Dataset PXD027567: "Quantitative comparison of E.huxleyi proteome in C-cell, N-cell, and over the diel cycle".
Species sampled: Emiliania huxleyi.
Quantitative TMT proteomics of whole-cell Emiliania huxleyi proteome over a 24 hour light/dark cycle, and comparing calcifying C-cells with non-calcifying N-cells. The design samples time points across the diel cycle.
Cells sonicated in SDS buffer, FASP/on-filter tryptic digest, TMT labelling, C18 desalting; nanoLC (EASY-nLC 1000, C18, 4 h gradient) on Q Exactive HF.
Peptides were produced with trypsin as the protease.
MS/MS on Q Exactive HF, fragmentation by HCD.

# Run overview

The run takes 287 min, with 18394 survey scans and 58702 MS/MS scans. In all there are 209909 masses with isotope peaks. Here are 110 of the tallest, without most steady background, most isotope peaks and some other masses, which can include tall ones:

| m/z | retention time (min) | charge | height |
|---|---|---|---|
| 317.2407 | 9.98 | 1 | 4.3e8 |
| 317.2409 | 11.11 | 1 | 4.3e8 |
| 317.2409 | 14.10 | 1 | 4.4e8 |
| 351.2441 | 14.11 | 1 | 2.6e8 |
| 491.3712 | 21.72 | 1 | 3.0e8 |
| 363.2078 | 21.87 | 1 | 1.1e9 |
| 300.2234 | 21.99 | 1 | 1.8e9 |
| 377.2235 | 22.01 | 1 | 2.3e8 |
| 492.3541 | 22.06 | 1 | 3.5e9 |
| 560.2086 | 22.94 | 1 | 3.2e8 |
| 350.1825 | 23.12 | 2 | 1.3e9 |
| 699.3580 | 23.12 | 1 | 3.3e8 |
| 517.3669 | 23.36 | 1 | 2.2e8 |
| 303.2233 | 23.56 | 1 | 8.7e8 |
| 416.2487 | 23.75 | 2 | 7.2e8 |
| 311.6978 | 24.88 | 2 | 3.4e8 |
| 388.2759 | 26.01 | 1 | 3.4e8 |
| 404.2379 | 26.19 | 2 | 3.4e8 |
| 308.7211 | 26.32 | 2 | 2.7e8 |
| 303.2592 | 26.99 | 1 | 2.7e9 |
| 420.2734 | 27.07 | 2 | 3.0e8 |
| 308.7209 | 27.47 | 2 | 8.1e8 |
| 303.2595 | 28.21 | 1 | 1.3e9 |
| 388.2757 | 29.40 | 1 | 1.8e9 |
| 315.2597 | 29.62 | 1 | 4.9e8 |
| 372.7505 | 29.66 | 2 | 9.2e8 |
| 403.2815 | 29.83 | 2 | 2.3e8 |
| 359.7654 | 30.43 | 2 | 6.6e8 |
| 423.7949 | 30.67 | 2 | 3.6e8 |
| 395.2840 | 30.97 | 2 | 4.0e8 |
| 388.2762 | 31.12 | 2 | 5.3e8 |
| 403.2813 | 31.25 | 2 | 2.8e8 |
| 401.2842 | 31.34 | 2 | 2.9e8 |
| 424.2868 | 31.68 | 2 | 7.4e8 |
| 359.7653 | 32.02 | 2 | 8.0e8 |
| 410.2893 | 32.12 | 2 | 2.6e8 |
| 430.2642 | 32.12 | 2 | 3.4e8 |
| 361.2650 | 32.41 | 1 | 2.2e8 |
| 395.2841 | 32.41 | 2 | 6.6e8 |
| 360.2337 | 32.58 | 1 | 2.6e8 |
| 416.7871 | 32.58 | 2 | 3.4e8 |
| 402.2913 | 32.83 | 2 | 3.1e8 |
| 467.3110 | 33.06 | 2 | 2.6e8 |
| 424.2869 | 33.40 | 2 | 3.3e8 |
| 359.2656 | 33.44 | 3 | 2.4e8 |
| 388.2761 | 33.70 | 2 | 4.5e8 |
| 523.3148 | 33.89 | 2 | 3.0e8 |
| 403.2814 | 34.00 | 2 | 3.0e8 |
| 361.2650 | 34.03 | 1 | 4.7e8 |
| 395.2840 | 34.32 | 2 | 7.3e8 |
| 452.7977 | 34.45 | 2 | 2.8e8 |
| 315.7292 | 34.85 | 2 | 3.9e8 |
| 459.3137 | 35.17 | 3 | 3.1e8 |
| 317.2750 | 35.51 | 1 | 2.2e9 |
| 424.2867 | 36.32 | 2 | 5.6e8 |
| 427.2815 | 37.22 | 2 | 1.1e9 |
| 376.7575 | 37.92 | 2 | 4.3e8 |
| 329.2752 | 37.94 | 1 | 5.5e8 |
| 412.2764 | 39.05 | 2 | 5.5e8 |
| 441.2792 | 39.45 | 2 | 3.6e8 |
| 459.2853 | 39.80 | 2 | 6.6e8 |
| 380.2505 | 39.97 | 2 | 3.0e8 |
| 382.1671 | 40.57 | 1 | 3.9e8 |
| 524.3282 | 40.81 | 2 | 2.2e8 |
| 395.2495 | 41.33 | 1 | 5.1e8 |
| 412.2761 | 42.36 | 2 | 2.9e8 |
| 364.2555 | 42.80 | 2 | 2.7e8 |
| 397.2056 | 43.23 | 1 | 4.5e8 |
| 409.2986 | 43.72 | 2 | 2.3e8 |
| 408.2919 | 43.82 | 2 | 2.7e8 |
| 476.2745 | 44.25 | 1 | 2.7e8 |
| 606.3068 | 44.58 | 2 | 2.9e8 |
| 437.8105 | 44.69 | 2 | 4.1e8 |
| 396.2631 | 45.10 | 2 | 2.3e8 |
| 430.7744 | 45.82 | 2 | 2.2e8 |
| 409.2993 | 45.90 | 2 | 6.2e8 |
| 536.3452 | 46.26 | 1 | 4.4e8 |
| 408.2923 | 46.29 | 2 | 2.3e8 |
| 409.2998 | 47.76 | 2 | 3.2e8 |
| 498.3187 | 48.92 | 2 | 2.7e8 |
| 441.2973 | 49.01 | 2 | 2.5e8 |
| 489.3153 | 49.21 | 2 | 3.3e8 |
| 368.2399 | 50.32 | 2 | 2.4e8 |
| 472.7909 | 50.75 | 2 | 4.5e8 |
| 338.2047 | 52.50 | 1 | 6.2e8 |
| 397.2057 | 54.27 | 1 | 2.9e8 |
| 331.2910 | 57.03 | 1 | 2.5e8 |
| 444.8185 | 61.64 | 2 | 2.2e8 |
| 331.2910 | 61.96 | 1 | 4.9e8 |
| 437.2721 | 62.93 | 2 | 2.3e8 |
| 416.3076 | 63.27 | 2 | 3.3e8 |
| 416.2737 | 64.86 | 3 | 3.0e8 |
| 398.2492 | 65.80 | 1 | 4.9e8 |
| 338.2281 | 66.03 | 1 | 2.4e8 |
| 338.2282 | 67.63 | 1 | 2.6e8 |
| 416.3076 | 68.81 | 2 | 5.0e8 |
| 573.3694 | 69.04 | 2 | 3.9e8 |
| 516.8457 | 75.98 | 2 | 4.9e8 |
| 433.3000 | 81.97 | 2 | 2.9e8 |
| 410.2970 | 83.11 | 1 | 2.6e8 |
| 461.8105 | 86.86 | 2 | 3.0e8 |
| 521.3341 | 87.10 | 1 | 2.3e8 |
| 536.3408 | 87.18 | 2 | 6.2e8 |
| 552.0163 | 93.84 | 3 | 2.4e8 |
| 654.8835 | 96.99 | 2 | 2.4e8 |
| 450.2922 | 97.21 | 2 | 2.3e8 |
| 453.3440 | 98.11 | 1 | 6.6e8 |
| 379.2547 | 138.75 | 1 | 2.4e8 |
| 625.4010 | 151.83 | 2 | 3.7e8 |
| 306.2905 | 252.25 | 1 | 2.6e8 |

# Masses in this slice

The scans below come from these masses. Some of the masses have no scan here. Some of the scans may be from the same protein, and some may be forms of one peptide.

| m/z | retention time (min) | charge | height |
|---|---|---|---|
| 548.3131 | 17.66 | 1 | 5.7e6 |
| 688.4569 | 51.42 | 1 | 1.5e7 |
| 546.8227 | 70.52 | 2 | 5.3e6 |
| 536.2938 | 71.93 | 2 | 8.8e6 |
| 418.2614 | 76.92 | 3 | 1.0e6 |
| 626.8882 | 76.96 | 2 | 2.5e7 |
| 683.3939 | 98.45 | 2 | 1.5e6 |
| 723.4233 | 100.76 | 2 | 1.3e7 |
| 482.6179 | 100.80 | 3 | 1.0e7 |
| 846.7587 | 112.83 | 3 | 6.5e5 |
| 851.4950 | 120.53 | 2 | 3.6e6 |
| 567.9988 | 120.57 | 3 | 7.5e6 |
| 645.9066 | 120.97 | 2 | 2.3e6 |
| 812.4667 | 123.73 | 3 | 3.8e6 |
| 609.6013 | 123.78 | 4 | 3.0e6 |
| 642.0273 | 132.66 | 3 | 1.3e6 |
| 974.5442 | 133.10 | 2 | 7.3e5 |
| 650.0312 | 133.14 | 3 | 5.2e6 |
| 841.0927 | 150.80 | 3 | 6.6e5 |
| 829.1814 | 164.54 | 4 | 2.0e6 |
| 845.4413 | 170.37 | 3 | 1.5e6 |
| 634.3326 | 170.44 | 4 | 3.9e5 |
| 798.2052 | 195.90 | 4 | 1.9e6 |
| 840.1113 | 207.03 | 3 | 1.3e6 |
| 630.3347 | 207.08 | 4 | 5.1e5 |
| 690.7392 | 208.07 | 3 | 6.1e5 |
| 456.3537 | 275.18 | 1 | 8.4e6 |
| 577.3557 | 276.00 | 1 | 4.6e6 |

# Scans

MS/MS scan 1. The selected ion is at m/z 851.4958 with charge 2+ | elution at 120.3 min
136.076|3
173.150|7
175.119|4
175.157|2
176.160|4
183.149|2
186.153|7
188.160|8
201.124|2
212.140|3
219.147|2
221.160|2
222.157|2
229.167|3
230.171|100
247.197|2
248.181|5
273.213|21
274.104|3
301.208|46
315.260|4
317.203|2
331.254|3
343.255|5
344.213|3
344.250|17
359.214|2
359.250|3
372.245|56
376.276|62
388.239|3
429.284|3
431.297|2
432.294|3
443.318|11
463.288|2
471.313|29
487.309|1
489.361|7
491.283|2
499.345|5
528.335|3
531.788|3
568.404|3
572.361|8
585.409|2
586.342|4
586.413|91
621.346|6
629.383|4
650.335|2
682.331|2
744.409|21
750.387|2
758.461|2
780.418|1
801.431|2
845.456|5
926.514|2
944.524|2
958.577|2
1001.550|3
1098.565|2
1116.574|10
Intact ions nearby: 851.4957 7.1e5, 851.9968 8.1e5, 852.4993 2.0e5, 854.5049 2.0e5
Interpretation: (tmt)-AAVTGDTVGDPLK(tmt) - almost certain, 99%
Protein: H(+)-exporting diphosphatase (EMIHUDRAFT_51239, R1DD43)
Fragment assignments:
201.124 internal VT
230.171 intact tag
273.213 a1
274.104 internal TGD
301.208 b1
344.250 a2
359.250 y1-17
372.245 b2
376.276 y1
443.318 a3
471.313 b3
489.361 y2
568.404 y3-18
572.361 b4
586.413 y3
629.383 b5
744.409 b6
758.461 y5
845.456 b7
926.514 b8-18
944.524 b8
958.577 y7
1001.550 b9
1098.565 b10-18
1116.574 b10

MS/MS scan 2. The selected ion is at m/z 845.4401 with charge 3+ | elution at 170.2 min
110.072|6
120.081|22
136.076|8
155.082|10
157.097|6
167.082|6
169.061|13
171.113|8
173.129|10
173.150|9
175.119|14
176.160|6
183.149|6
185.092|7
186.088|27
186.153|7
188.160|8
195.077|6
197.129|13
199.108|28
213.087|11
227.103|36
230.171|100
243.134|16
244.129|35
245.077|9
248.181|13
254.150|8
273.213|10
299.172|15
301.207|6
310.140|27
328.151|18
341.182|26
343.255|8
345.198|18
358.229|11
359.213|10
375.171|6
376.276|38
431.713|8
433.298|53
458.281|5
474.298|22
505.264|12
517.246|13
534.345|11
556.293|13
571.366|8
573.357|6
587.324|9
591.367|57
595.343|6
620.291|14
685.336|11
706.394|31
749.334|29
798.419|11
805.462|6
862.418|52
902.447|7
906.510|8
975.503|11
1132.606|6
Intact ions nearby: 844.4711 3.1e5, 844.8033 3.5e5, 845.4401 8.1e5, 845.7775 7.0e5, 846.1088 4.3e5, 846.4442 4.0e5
Interpretation: (tmt)-GAM(ox)DELIGQLEPETVDGTGK(tmt) - almost certain, 99%
Protein: H(+)-exporting diphosphatase (EMIHUDRAFT_51239, R1DD43)
Fragment assignments:
230.171 intact tag
299.172 internal IGQ
310.140 internal PET-18
328.151 internal PET
358.229 b2
376.276 y1
433.298 y2
505.264 b3
534.345 y3
556.293 b4-64
573.357 y4-18
591.367 y4
620.291 b4
685.336 b5-64
706.394 y5
749.334 b5
798.419 b6-64
805.462 y6
862.418 b6
906.510 y7
975.503 b7
1132.606 y9

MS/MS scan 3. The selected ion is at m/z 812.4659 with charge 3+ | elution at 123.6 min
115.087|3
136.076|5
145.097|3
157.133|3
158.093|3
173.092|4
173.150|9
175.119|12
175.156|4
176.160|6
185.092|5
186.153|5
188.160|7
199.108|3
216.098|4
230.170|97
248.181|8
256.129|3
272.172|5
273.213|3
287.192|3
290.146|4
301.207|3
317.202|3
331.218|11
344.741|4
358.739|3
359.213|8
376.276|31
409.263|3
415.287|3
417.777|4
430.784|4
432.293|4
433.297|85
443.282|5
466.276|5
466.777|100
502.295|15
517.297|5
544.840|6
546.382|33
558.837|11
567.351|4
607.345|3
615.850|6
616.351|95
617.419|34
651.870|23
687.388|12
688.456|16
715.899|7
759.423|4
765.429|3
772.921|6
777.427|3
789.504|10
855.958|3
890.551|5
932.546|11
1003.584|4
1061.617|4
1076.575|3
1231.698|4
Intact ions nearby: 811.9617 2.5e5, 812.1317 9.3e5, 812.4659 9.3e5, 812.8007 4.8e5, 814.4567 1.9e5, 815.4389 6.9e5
Interpretation: (tmt)-EK(tmt)TDALDAAGNTTAAIGK(tmt) selected as M+1 - almost certain, 99%
Protein: H(+)-exporting diphosphatase (EMIHUDRAFT_51239, R1DD43)
Fragment assignments:
145.097 internal TA-28
173.092 internal TA
216.098 internal NT
230.170 intact tag
331.218 a1
358.739 b2(2+)
359.213 b1
376.276 y1
409.263 b3(2+)
415.287 y2-18
433.297 y2
466.777 b4(2+)
502.295 b5(2+)
546.382 y3
558.837 b6(2+)
607.345 b7-18(2+)
616.351 b7(2+)
617.419 y4
651.870 b8(2+)
687.388 b9(2+)
688.456 y5
715.899 b10(2+)
772.921 b11(2+)
789.504 y6
890.551 y7
932.546 b4
1003.584 b5
1061.617 y9
1231.698 b7

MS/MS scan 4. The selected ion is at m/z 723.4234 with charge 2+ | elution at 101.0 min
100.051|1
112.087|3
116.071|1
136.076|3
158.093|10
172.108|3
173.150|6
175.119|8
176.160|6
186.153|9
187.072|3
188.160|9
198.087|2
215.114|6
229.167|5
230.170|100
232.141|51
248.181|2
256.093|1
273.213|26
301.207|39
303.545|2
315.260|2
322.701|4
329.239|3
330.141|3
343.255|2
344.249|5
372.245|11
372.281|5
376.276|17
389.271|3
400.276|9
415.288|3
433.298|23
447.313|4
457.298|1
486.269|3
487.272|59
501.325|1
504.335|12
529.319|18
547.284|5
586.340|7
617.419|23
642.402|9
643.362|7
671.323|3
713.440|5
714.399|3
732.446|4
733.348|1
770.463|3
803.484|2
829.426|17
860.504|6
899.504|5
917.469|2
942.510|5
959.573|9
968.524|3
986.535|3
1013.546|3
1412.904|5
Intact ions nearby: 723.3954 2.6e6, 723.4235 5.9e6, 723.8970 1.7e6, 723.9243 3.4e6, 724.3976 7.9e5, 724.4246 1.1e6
Interpretation: (tmt)-AADVGADLAGK(tmt) - almost certain, 99%
Protein: H(+)-exporting diphosphatase (EMIHUDRAFT_51239, R1DD43)
Fragment assignments:
187.072 internal AD
230.170 intact tag
273.213 a1
301.207 b1
344.249 a2
372.245 b2
376.276 y1
415.288 y2-18
433.298 y2
487.272 b3
504.335 y3
586.340 b4
617.419 y4
643.362 b5
714.399 b6
732.446 y5
803.484 y6
829.426 b7
860.504 y7
942.510 b8
959.573 y8
1013.546 b9

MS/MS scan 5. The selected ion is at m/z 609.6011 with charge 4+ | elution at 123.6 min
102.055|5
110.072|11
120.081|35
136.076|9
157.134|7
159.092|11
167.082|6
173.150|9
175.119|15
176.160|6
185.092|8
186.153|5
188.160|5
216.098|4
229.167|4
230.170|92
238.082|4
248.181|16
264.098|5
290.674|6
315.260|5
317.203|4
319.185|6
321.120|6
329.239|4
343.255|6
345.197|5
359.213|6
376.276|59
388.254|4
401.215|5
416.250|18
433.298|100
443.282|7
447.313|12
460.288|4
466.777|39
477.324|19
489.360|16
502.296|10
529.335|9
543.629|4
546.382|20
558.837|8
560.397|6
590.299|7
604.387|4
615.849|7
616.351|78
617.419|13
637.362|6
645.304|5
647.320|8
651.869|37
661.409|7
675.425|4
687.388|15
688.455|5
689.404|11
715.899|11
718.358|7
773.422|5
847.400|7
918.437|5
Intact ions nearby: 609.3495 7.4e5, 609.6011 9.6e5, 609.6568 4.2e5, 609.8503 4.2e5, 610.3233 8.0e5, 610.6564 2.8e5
Interpretation: (tmt)-EK(tmt)TDALDAAGNTTAAIGK(tmt) selected as M+1 - almost certain, 98%
Protein: H(+)-exporting diphosphatase (EMIHUDRAFT_51239, R1DD43)
Fragment assignments:
102.055 imm E
216.098 internal NT
230.170 intact tag
359.213 b1
376.276 y1
433.298 y2
466.777 b4(2+)
502.296 b5(2+)
546.382 y3
558.837 b6(2+)
616.351 b7(2+)
617.419 y4
651.869 b8(2+)
687.388 b9(2+)
688.455 y5
715.899 b10(2+)

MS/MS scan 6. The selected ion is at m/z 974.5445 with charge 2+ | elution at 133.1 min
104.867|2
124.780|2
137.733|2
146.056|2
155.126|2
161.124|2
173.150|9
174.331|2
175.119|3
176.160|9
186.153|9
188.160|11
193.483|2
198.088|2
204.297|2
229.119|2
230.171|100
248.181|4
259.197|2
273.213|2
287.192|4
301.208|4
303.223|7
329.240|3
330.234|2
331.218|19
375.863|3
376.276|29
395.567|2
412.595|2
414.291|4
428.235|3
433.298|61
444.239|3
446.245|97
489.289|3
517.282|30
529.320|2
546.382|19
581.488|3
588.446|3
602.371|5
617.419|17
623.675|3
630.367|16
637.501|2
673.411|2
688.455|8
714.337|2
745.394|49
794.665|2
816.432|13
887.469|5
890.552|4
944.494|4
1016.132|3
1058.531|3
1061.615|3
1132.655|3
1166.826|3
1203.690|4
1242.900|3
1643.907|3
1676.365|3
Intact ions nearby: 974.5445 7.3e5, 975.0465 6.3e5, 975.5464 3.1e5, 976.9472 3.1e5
Interpretation: (tmt)-TDALDAAGNTTAAIGK(tmt) - almost certain, 99%
Protein: H(+)-exporting diphosphatase (EMIHUDRAFT_51239, R1DD43)
Fragment assignments:
229.119 internal LD
230.171 intact tag
303.223 a1
331.218 b1
376.276 y1
428.235 b2-18
433.298 y2
446.245 b2
489.289 a3
517.282 b3
546.382 y3
602.371 a4
617.419 y4
630.367 b4
688.455 y5
745.394 b5
816.432 b6
887.469 b7
890.552 y7
944.494 b8
1058.531 b9
1061.615 y9
1132.655 y10
1203.690 y11

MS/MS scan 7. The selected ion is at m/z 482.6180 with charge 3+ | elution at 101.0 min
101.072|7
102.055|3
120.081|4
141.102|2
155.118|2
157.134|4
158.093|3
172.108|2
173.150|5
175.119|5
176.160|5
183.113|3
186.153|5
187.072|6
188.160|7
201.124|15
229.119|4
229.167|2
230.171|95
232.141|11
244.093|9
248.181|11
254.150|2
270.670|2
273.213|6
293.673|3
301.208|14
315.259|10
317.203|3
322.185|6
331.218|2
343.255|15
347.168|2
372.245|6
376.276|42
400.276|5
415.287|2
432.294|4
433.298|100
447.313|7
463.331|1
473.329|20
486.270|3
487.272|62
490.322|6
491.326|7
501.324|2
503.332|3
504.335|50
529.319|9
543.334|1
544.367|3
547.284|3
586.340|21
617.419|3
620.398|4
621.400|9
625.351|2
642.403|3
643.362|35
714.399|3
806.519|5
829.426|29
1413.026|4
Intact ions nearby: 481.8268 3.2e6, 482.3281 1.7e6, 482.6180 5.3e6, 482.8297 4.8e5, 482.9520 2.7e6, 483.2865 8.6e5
Same neutral mass as scan 4, at another charge and at about the same time. The peaks in common include scan 4's b4, b5, b6, b7, y1, y2, y3 and y4.
Interpretation: (tmt)-AADVGADLAGK(tmt) - almost certain, 99%
Protein: H(+)-exporting diphosphatase (EMIHUDRAFT_51239, R1DD43)
Fragment assignments:
187.072 internal AD
201.124 internal DL-28
229.119 internal DL
230.171 intact tag
244.093 internal GAD
273.213 a1
301.208 b1
372.245 b2
376.276 y1
415.287 y2-18
433.298 y2
487.272 b3
504.335 y3
586.340 b4
617.419 y4
625.351 b5-18
643.362 b5
714.399 b6
829.426 b7

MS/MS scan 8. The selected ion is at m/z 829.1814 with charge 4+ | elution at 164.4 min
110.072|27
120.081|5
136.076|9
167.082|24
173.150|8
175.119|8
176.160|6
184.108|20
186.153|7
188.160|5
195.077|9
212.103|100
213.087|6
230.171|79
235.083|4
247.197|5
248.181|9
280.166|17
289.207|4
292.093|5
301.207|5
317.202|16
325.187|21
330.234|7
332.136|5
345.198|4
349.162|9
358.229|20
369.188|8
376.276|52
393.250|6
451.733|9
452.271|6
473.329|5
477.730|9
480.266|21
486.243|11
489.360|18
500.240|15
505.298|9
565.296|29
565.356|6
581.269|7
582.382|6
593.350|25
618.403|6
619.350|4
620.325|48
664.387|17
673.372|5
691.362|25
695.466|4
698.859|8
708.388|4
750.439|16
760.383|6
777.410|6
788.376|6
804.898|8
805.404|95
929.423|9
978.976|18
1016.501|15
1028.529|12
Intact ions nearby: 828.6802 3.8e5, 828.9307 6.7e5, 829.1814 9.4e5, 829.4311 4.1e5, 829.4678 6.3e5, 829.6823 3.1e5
Interpretation: (tmt)-QFDANPNLLIPNHPDRPDYDTC(cam)IK(tmt) selected as M+2 - almost certain, 99%
Protein: H(+)-exporting diphosphatase (EMIHUDRAFT_51239, R1DD43)
Fragment assignments:
110.072 imm H
120.081 imm F
136.076 imm Y
184.108 internal NP-28
212.103 internal NP
213.087 internal PD
230.171 intact tag
325.187 internal PNL
330.234 a1
349.162 internal PNH
358.229 b1
369.188 internal PDR
376.276 y1
489.360 y2
505.298 b2
581.269 internal PDRPD
620.325 b3
691.362 b4
698.859 y9(2+)
750.439 y4
777.410 a5
788.376 b5-17
804.898 y11(2+)
805.404 b5
978.976 y14(2+)
1016.501 b7
1028.529 y6

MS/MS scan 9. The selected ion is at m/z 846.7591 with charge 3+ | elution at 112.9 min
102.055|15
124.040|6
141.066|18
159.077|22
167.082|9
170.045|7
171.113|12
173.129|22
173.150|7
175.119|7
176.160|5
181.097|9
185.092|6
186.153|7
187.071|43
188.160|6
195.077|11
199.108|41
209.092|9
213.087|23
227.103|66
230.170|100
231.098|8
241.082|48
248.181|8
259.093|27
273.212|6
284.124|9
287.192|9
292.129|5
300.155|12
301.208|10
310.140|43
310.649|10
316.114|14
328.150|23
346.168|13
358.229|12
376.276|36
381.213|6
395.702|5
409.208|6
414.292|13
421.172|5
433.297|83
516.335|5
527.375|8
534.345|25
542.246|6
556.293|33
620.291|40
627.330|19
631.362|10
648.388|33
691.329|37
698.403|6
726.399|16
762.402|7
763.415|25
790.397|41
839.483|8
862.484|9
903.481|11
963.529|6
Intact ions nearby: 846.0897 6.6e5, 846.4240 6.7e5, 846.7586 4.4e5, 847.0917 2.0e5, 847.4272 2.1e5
Interpretation: (tmt)-GAM(ox)DAVIGEEEPETVDNTGK(tmt) selected as M+2 - almost certain, 99%
Protein: a variant or close relative of H(+)-exporting diphosphatase (EMIHUDRAFT_51239, R1DD43)
Fragment assignments:
102.055 imm E
230.170 intact tag
287.192 b1
300.155 internal IGE
310.140 internal PET-18
316.114 internal GEE
328.150 internal PET
358.229 b2
376.276 y1
433.297 y2
516.335 y3-18
534.345 y3
542.246 internal PETVD
556.293 b4-64
620.291 b4
627.330 b5-64
631.362 y4-17
648.388 y4
691.329 b5
726.399 b6-64
762.402 a6
763.415 y5
790.397 b6
839.483 b7-64
862.484 y6
903.481 b7
963.529 y7

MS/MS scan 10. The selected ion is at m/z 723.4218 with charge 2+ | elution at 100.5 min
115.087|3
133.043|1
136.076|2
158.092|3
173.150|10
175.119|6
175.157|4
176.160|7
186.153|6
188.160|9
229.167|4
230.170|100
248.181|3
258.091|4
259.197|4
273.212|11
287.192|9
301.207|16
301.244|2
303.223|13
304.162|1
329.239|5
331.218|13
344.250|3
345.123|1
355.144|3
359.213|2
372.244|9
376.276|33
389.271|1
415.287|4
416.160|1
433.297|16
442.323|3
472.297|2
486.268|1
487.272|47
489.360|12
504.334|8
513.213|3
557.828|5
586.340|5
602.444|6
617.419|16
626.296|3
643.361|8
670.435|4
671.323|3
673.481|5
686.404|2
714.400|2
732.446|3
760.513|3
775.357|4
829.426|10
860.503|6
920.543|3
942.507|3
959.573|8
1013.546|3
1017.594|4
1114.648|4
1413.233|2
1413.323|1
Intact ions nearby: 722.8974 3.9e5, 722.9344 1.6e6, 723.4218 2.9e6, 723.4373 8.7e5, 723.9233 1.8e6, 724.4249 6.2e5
Same neutral mass as scan 7, in a different charge state. Recurring here: that scan's b4, b5, b6, b7, y1, y2, y3 and y4.
Interpretation: (tmt)-AADVGADLAGK(tmt) - almost certain, 99%
Protein: H(+)-exporting diphosphatase (EMIHUDRAFT_51239, R1DD43)
Fragment assignments:
230.170 intact tag
273.212 a1
301.207 b1
344.250 a2
372.244 b2
376.276 y1
415.287 y2-18
433.297 y2
487.272 b3
504.334 y3
586.340 b4
617.419 y4
643.361 b5
686.404 a6
714.400 b6
732.446 y5
829.426 b7
860.503 y7
942.507 b8
959.573 y8
1013.546 b9
Probable co-eluting peptide: (tmt)-TPPC(cam)SALIK(tmt) [z=2] - y2 489.360, y3 602.444, y4 673.481, y5 760.513, y6 920.543, y7 1017.594, y8 1114.648

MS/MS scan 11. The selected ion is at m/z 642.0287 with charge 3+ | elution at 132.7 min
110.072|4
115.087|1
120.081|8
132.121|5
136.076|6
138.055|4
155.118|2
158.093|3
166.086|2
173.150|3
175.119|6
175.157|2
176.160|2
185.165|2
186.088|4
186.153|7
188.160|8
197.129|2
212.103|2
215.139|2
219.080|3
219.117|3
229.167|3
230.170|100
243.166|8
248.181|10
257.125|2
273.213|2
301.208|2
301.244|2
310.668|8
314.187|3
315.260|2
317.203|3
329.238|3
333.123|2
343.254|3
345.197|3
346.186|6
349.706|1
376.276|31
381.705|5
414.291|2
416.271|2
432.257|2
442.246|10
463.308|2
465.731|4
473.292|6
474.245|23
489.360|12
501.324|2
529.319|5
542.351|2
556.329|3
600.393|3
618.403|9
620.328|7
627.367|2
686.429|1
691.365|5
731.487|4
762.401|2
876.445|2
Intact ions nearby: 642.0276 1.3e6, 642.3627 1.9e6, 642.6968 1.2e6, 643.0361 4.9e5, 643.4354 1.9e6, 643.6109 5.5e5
Interpretation: (tmt)-SVGM(ox)AANAM(ox)VIEIK(tmt) - more likely than not, 65% / (tmt)-SVGM(ox)AANAM(ox)VLEIK(tmt) - less likely, 35%
The I/L forms fit the peaks equally well.
Protein: H(+)-exporting diphosphatase (EMIHUDRAFT_51239, R1DD43)
Fragment assignments (best match):
230.170 intact tag
257.125 internal AAN
317.203 b1
333.123 internal NAM(ox)
376.276 y1
416.271 b2
473.292 b3
489.360 y2
556.329 b4-64
600.393 y3-18
618.403 y3
620.328 b4
627.367 b5-64
691.365 b5
731.487 y4
762.401 b6
876.445 b7

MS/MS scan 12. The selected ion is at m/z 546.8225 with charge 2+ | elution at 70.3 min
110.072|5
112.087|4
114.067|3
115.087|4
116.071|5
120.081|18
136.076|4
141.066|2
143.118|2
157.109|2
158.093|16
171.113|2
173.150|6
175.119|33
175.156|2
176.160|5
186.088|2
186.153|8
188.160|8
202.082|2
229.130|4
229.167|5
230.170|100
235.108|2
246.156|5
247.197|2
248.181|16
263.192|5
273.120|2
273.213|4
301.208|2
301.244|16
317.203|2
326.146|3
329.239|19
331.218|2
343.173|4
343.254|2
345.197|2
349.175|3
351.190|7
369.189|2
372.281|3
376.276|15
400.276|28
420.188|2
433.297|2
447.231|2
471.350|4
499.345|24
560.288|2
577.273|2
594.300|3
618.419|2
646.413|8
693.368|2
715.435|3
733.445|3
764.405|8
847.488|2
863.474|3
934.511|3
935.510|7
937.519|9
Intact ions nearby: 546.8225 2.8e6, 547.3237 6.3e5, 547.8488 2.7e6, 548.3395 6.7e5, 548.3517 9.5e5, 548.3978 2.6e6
Interpretation: (tmt)-VAVFSNAR - almost certain, 99%
Protein: H(+)-exporting diphosphatase (EMIHUDRAFT_51239, R1DD43)
Fragment assignments:
112.087 imm R-17
120.081 imm F
143.118 internal AV-28
157.109 y1-18
158.093 y1-17
171.113 internal AV
175.119 y1
186.088 internal NA
202.082 internal SN
229.130 y2-17
230.170 intact tag
235.108 internal FS
246.156 y2
273.120 internal SNA
301.244 a1
329.239 b1
343.173 y3-17
372.281 a2
400.276 b2
420.188 internal FSNA
447.231 y4
471.350 a3
499.345 b3
577.273 y5-17
594.300 y5
618.419 a4
646.413 b4
693.368 y6
715.435 b5-18
733.445 b5
764.405 y7
847.488 b6

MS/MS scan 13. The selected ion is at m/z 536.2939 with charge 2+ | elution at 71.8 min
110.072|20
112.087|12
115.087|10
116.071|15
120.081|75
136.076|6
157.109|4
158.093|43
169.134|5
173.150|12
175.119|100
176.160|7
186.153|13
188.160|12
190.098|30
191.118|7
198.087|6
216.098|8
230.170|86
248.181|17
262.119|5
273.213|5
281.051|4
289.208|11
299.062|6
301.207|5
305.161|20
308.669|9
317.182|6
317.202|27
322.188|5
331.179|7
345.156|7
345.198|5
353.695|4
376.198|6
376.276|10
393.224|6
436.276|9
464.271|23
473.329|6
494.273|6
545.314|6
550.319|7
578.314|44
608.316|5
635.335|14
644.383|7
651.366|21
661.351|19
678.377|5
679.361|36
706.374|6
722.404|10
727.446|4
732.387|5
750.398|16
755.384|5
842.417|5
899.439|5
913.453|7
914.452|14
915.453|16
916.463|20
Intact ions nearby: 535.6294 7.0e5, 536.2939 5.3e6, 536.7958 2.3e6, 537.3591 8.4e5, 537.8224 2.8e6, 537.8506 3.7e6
Interpretation: (tmt)-SFNTAFR - almost certain, 99%
Protein: H(+)-exporting diphosphatase (EMIHUDRAFT_51239, R1DD43)
Fragment assignments:
112.087 imm R-17
120.081 imm F
157.109 y1-18
158.093 y1-17
175.119 y1
198.087 internal NT-18
216.098 internal NT
230.170 intact tag
262.119 internal FN
289.208 a1
305.161 y2-17
317.202 b1
322.188 y2
376.198 y3-17
393.224 y3
436.276 a2
464.271 b2
494.273 y4
550.319 a3
578.314 b3
608.316 y5
651.366 a4
661.351 b4-18
679.361 b4
722.404 a5
732.387 b5-18
750.398 b5
755.384 y6

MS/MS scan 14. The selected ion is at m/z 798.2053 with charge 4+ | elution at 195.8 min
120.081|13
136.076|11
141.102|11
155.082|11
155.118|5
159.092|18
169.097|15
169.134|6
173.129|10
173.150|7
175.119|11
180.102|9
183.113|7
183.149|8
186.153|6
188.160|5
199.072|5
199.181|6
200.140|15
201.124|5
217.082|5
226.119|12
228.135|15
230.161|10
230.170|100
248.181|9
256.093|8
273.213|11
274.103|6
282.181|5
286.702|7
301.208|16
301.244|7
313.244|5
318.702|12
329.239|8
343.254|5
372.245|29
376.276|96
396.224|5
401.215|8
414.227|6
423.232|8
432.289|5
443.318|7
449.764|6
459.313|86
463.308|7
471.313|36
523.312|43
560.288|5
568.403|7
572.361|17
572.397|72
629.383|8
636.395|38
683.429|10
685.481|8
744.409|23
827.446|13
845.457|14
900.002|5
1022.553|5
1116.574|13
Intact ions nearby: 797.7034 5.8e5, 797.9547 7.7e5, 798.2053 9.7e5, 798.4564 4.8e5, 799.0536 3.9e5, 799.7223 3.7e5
Interpretation: (tmt)-AAVTGDTVGDPLK(tmt)DTSGPALNILM(ox)K(tmt) selected as M+2 - almost certain, 99%
Protein: H(+)-exporting diphosphatase (EMIHUDRAFT_51239, R1DD43)
Fragment assignments:
226.119 internal GPA
230.170 intact tag
256.093 internal TGD-18
273.213 a1
274.103 internal TGD
282.181 internal PAL
286.702 y3-64(2+)
301.208 b1
318.702 y3(2+)
372.245 b2
376.276 y1
396.224 internal PALN
443.318 a3
459.313 y2-64
471.313 b3
523.312 y2
568.403 internal PLK(tmt)
572.361 b4
572.397 y3-64
629.383 b5
636.395 y3
683.429 internal DPLK(tmt)
685.481 y4-64
744.409 b6
827.446 b7-18
845.457 b7
900.002 b14(2+)
1022.553 b17(2+)
1116.574 b10

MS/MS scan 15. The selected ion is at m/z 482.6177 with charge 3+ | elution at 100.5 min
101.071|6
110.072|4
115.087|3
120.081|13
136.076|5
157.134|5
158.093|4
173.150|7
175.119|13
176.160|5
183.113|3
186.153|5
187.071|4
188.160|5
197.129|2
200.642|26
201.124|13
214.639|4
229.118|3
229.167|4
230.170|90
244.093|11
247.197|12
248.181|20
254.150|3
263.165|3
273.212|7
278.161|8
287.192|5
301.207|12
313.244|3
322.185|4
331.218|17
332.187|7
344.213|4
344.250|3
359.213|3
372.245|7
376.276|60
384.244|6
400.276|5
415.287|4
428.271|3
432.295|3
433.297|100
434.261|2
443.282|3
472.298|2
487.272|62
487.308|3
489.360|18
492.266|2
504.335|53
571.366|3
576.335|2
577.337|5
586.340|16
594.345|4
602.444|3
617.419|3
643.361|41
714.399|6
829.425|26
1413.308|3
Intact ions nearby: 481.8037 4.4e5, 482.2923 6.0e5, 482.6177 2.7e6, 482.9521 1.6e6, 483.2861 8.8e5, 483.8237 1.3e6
The same precursor as scan 7. Shared peaks include scan 7's b4, b5, b6, b7, y1, y2, y3 and y4.
Interpretation: (tmt)-AADVGADLAGK(tmt) - almost certain, 99%
Protein: H(+)-exporting diphosphatase (EMIHUDRAFT_51239, R1DD43)
Fragment assignments:
187.071 internal AD
201.124 internal DL-28
229.118 internal DL
230.170 intact tag
244.093 internal GAD
273.212 a1
301.207 b1
344.250 a2
372.245 b2
376.276 y1
415.287 y2-18
433.297 y2
487.272 b3
487.308 y3-17
504.335 y3
586.340 b4
617.419 y4
643.361 b5
714.399 b6
829.425 b7

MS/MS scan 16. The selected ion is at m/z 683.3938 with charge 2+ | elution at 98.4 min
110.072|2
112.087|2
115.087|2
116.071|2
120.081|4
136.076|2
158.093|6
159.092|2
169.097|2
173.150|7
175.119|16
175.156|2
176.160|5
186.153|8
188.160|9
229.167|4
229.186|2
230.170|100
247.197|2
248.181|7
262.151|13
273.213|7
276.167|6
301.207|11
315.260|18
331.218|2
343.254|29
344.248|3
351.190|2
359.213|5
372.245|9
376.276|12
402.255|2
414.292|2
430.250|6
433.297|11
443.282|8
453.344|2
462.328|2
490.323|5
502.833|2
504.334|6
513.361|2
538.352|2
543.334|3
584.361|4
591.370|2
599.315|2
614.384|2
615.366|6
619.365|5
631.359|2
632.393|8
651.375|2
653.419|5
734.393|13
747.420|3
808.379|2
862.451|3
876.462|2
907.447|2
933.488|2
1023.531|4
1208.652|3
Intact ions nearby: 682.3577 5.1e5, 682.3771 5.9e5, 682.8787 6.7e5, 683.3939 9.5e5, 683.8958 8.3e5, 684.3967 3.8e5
Interpretation: (tmt)-LFEDQAGK(tmt) - almost certain, 99%
Protein: ER membrane protein complex subunit 1 (EMIHUDRAFT_464163, R1EAE4)
Fragment assignments:
120.081 imm F
230.170 intact tag
315.260 a1
343.254 b1
376.276 y1
433.297 y2
462.328 a2
490.323 b2
504.334 y3
591.370 a3
614.384 y4-18
615.366 y4-17
619.365 b3
632.393 y4
734.393 b4
747.420 y5
862.451 b5
876.462 y6
933.488 b6
1023.531 y7

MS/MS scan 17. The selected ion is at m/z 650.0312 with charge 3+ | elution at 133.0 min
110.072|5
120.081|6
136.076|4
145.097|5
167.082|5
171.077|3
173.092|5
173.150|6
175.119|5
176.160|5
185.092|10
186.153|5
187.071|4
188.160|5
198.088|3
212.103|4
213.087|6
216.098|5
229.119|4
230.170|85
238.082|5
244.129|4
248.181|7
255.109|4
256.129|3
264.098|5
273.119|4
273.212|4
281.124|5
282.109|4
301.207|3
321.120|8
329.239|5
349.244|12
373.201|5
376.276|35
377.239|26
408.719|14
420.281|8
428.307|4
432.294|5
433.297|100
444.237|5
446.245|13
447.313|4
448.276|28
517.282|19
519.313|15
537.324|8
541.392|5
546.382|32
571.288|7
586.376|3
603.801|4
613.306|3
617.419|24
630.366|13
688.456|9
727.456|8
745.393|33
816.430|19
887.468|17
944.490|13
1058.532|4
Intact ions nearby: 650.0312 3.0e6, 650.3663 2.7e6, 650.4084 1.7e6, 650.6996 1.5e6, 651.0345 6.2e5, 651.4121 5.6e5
Same neutral mass as scan 6, in a different charge state and at about the same time. The peaks in common include that scan's b7, b8, b9, y1, y2, y3, y4 and y5.
Interpretation: (tmt)-TDALDAAGNTTAAIGK(tmt) - almost certain, 99%
Protein: H(+)-exporting diphosphatase (EMIHUDRAFT_51239, R1DD43)
Fragment assignments:
145.097 internal TA-28
173.092 internal TA
187.071 internal DA
198.088 internal NT-18
216.098 internal NT
229.119 internal LD
230.170 intact tag
244.129 internal TAA
255.109 internal GNT-18
273.119 internal GNT
376.276 y1
433.297 y2
446.245 b2
517.282 b3
546.382 y3
617.419 y4
630.366 b4
688.456 y5
745.393 b5
816.430 b6
887.468 b7
944.490 b8
1058.532 b9

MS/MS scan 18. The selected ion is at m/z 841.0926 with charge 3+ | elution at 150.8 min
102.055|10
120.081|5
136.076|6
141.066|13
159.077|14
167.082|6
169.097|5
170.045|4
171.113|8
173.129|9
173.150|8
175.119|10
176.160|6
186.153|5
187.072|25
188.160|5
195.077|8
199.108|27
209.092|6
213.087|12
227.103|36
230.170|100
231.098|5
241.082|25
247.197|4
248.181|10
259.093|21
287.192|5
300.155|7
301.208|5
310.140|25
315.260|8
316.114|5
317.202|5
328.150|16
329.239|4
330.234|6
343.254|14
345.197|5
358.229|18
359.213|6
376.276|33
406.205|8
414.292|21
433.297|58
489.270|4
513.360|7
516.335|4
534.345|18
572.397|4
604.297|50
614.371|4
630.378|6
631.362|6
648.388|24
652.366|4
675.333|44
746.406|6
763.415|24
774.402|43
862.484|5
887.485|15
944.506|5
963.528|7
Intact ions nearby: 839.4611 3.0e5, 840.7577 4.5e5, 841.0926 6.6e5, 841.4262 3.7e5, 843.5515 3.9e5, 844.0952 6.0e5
Interpretation: (tmt)-GAMDAVIGEEEPETVDNTGK(tmt) selected as M+1 - almost certain, 99%
Protein: a variant or close relative of H(+)-exporting diphosphatase (EMIHUDRAFT_51239, R1DD43)
Fragment assignments:
102.055 imm E
141.066 internal TG-18
159.077 internal TG
171.113 internal AV
187.072 internal DA
199.108 internal EP-28
209.092 internal EP-18
213.087 internal ET-18
227.103 internal EP
230.170 intact tag
231.098 internal ET
241.082 internal EE-18
259.093 internal EE
287.192 b1
300.155 internal IGE
310.140 internal PET-18
316.114 internal GEE
328.150 internal PET
330.234 a2
358.229 b2
376.276 y1
433.297 y2
489.270 b3
516.335 y3-18
534.345 y3
604.297 b4
630.378 y4-18
631.362 y4-17
648.388 y4
675.333 b5
746.406 a6
763.415 y5
774.402 b6
862.484 y6
887.485 b7
944.506 b8
963.528 y7

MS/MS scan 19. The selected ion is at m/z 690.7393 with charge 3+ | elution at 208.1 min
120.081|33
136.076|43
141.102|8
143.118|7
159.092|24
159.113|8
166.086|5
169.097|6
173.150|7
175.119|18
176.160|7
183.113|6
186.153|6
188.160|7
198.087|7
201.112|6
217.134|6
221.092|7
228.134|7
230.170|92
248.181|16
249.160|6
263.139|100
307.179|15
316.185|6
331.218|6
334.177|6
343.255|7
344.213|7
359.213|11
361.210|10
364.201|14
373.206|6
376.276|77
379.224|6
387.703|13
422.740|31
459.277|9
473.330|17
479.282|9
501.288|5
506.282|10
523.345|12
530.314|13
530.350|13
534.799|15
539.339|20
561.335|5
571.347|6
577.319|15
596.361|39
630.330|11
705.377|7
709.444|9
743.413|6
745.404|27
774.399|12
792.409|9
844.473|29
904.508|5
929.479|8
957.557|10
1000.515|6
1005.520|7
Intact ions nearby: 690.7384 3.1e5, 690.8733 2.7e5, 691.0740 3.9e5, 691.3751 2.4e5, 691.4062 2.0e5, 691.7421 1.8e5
Interpretation: (tmt)-TGAATNVIYGLALGYK(tmt) - almost certain, 99%
Protein: H(+)-exporting diphosphatase (EMIHUDRAFT_51239, R1DD43)
Fragment assignments:
136.076 imm Y
230.170 intact tag
331.218 b1
334.177 internal IYG
376.276 y1
459.277 b3
530.314 b4
539.339 y2
596.361 y3
709.444 y4
745.404 b6
844.473 b7
957.557 b8

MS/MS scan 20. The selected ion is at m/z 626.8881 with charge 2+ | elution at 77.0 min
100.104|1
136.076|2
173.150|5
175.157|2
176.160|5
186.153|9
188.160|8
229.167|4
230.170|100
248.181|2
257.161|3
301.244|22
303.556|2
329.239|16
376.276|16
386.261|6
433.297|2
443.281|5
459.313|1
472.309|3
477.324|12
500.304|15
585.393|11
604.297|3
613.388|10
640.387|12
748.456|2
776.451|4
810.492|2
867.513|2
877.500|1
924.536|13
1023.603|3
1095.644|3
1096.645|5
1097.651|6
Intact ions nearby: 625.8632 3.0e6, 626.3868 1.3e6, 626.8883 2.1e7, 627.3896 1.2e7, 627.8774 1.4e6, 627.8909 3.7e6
Interpretation: (tmt)-VGGGIYTK(tmt) - almost certain, 99%
Protein: H(+)-exporting diphosphatase (EMIHUDRAFT_51239, R1DD43)
Fragment assignments:
136.076 imm Y
230.170 intact tag
301.244 a1
329.239 b1
376.276 y1
386.261 b2
443.281 b3
459.313 y2-18
472.309 a4
477.324 y2
500.304 b4
585.393 a5
613.388 b5
640.387 y3
748.456 a6
776.451 b6
810.492 y5
867.513 y6
877.500 b7
924.536 y7

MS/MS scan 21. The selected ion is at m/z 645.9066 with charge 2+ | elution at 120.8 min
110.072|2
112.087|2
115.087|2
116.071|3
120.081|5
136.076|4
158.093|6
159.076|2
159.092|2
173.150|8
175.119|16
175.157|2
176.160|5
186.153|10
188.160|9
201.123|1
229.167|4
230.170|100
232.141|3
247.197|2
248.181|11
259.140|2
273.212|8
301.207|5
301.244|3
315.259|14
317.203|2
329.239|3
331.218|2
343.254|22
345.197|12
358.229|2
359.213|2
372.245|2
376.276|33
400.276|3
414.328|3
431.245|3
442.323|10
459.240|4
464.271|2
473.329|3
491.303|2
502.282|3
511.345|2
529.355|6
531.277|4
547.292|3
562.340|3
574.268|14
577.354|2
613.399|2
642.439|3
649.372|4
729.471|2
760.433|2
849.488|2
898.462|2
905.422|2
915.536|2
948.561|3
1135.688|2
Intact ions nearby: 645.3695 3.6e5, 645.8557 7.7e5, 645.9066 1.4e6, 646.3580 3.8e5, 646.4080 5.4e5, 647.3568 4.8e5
Interpretation: (tmt)-LVSLSADK(tmt) - almost certain, 99%
Protein: ER membrane protein complex subunit 1 (EMIHUDRAFT_464163, R1EAE4)
Fragment assignments:
230.170 intact tag
315.259 a1
343.254 b1
376.276 y1
414.328 a2
442.323 b2
491.303 y2
511.345 b3-18
529.355 b3
562.340 y3
642.439 b4
649.372 y4
729.471 b5
849.488 y6
915.536 b7
948.561 y7

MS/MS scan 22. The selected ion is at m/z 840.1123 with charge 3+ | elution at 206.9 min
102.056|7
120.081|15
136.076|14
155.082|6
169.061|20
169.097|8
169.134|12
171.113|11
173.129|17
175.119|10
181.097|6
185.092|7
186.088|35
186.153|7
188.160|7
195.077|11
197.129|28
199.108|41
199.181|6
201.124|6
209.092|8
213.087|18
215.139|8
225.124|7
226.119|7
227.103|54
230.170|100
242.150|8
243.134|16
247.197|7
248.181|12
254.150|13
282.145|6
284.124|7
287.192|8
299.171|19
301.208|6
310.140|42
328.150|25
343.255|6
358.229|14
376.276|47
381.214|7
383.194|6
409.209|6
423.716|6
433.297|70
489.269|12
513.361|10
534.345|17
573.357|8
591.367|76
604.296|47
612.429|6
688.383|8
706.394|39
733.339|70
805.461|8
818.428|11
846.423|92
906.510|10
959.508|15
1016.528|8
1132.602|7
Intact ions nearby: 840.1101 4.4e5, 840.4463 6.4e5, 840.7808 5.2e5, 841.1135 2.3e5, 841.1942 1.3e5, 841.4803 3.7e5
Relative to scan 2, this peptide measures about 15.98 Da lighter. Shared peaks include scan 2's y1, y2, y3, y4, y5, y6, y7 and y9. Moved by the same mass: that scan's b3 to 489.269, b4 to 604.296, b5 to 733.339, b6 to 846.423, b7 to 959.508.
Interpretation: (tmt)-GAMDELIGQLEPETVDGTGK(tmt) - almost certain, 99%
Protein: H(+)-exporting diphosphatase (EMIHUDRAFT_51239, R1DD43)
Fragment assignments:
102.056 imm E
171.113 internal IG
173.129 internal TV-28
186.088 internal GQ
199.108 internal EP-28
201.124 internal TV
209.092 internal EP-18
215.139 internal EL-28
225.124 internal EL-18
227.103 internal EP
230.170 intact tag
242.150 internal QL
243.134 internal EL
287.192 b1
299.171 internal IGQ
310.140 internal PET-18
328.150 internal PET
358.229 b2
376.276 y1
433.297 y2
489.269 b3
534.345 y3
573.357 y4-18
591.367 y4
604.296 b4
688.383 y5-18
706.394 y5
733.339 b5
805.461 y6
818.428 a6
846.423 b6
906.510 y7
959.508 b7
1016.528 b8
1132.602 y9

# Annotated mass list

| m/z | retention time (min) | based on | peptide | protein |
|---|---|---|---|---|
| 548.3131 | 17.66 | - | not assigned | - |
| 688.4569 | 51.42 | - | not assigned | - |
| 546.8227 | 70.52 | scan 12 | (tmt)-VAVFSNAR | H(+)-exporting diphosphatase (R1DD43) |
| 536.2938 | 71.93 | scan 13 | (tmt)-SFNTAFR | H(+)-exporting diphosphatase (R1DD43) |
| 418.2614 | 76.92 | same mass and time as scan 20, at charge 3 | (tmt)-VGGGIYTK(tmt) | H(+)-exporting diphosphatase (R1DD43) |
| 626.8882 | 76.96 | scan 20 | (tmt)-VGGGIYTK(tmt) | H(+)-exporting diphosphatase (R1DD43) |
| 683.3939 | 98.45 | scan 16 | (tmt)-LFEDQAGK(tmt) | ER membrane protein complex subunit 1 (R1EAE4) |
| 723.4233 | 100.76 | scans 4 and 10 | (tmt)-AADVGADLAGK(tmt) | H(+)-exporting diphosphatase (R1DD43) |
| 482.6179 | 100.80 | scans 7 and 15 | (tmt)-AADVGADLAGK(tmt) | H(+)-exporting diphosphatase (R1DD43) |
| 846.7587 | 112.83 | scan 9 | (tmt)-GAM(ox)DAVIGEEEPETVDNTGK(tmt) selected as M+2 | a variant or close relative of H(+)-exporting diphosphatase (R1DD43) |
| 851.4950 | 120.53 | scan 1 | (tmt)-AAVTGDTVGDPLK(tmt) | H(+)-exporting diphosphatase (R1DD43) |
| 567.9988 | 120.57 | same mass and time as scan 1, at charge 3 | (tmt)-AAVTGDTVGDPLK(tmt) | H(+)-exporting diphosphatase (R1DD43) |
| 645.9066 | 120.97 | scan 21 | (tmt)-LVSLSADK(tmt) | ER membrane protein complex subunit 1 (R1EAE4) |
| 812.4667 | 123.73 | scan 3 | (tmt)-EK(tmt)TDALDAAGNTTAAIGK(tmt) selected as M+1 | H(+)-exporting diphosphatase (R1DD43) |
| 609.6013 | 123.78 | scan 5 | (tmt)-EK(tmt)TDALDAAGNTTAAIGK(tmt) selected as M+1 | H(+)-exporting diphosphatase (R1DD43) |
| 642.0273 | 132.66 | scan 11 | (tmt)-SVGM(ox)AANAM(ox)VIEIK(tmt) (I or L uncertain) | H(+)-exporting diphosphatase (R1DD43) |
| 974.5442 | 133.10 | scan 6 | (tmt)-TDALDAAGNTTAAIGK(tmt) | H(+)-exporting diphosphatase (R1DD43) |
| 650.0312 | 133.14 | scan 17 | (tmt)-TDALDAAGNTTAAIGK(tmt) | H(+)-exporting diphosphatase (R1DD43) |
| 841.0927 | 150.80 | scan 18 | (tmt)-GAMDAVIGEEEPETVDNTGK(tmt) selected as M+1 | a variant or close relative of H(+)-exporting diphosphatase (R1DD43) |
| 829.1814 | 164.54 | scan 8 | (tmt)-QFDANPNLLIPNHPDRPDYDTC(cam)IK(tmt) selected as M+2 | H(+)-exporting diphosphatase (R1DD43) |
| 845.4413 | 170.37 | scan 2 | (tmt)-GAM(ox)DELIGQLEPETVDGTGK(tmt) | H(+)-exporting diphosphatase (R1DD43) |
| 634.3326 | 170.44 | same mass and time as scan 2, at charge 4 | (tmt)-GAM(ox)DELIGQLEPETVDGTGK(tmt) | H(+)-exporting diphosphatase (R1DD43) |
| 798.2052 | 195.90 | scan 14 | (tmt)-AAVTGDTVGDPLK(tmt)DTSGPALNILM(ox)K(tmt) selected as M+2 | H(+)-exporting diphosphatase (R1DD43) |
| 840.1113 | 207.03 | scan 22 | (tmt)-GAMDELIGQLEPETVDGTGK(tmt) | H(+)-exporting diphosphatase (R1DD43) |
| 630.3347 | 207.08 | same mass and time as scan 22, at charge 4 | (tmt)-GAMDELIGQLEPETVDGTGK(tmt) | H(+)-exporting diphosphatase (R1DD43) |
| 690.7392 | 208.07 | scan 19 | (tmt)-TGAATNVIYGLALGYK(tmt) | H(+)-exporting diphosphatase (R1DD43) |
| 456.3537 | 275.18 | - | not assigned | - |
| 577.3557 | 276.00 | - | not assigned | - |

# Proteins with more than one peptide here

- Scans 1, 2, 3, 4, 5, 6, 7, 8, 9, 10, 11, 12, 13, 14, 15, 17, 18, 19, 20 and 22: 13 peptides of H(+)-exporting diphosphatase (EMIHUDRAFT_51239, R1DD43) or of its close relatives.
- Scans 16 and 21: 2 peptides of ER membrane protein complex subunit 1 (EMIHUDRAFT_464163, R1EAE4). These scans cover residues 16-23 and 232-239 of its 959 residues.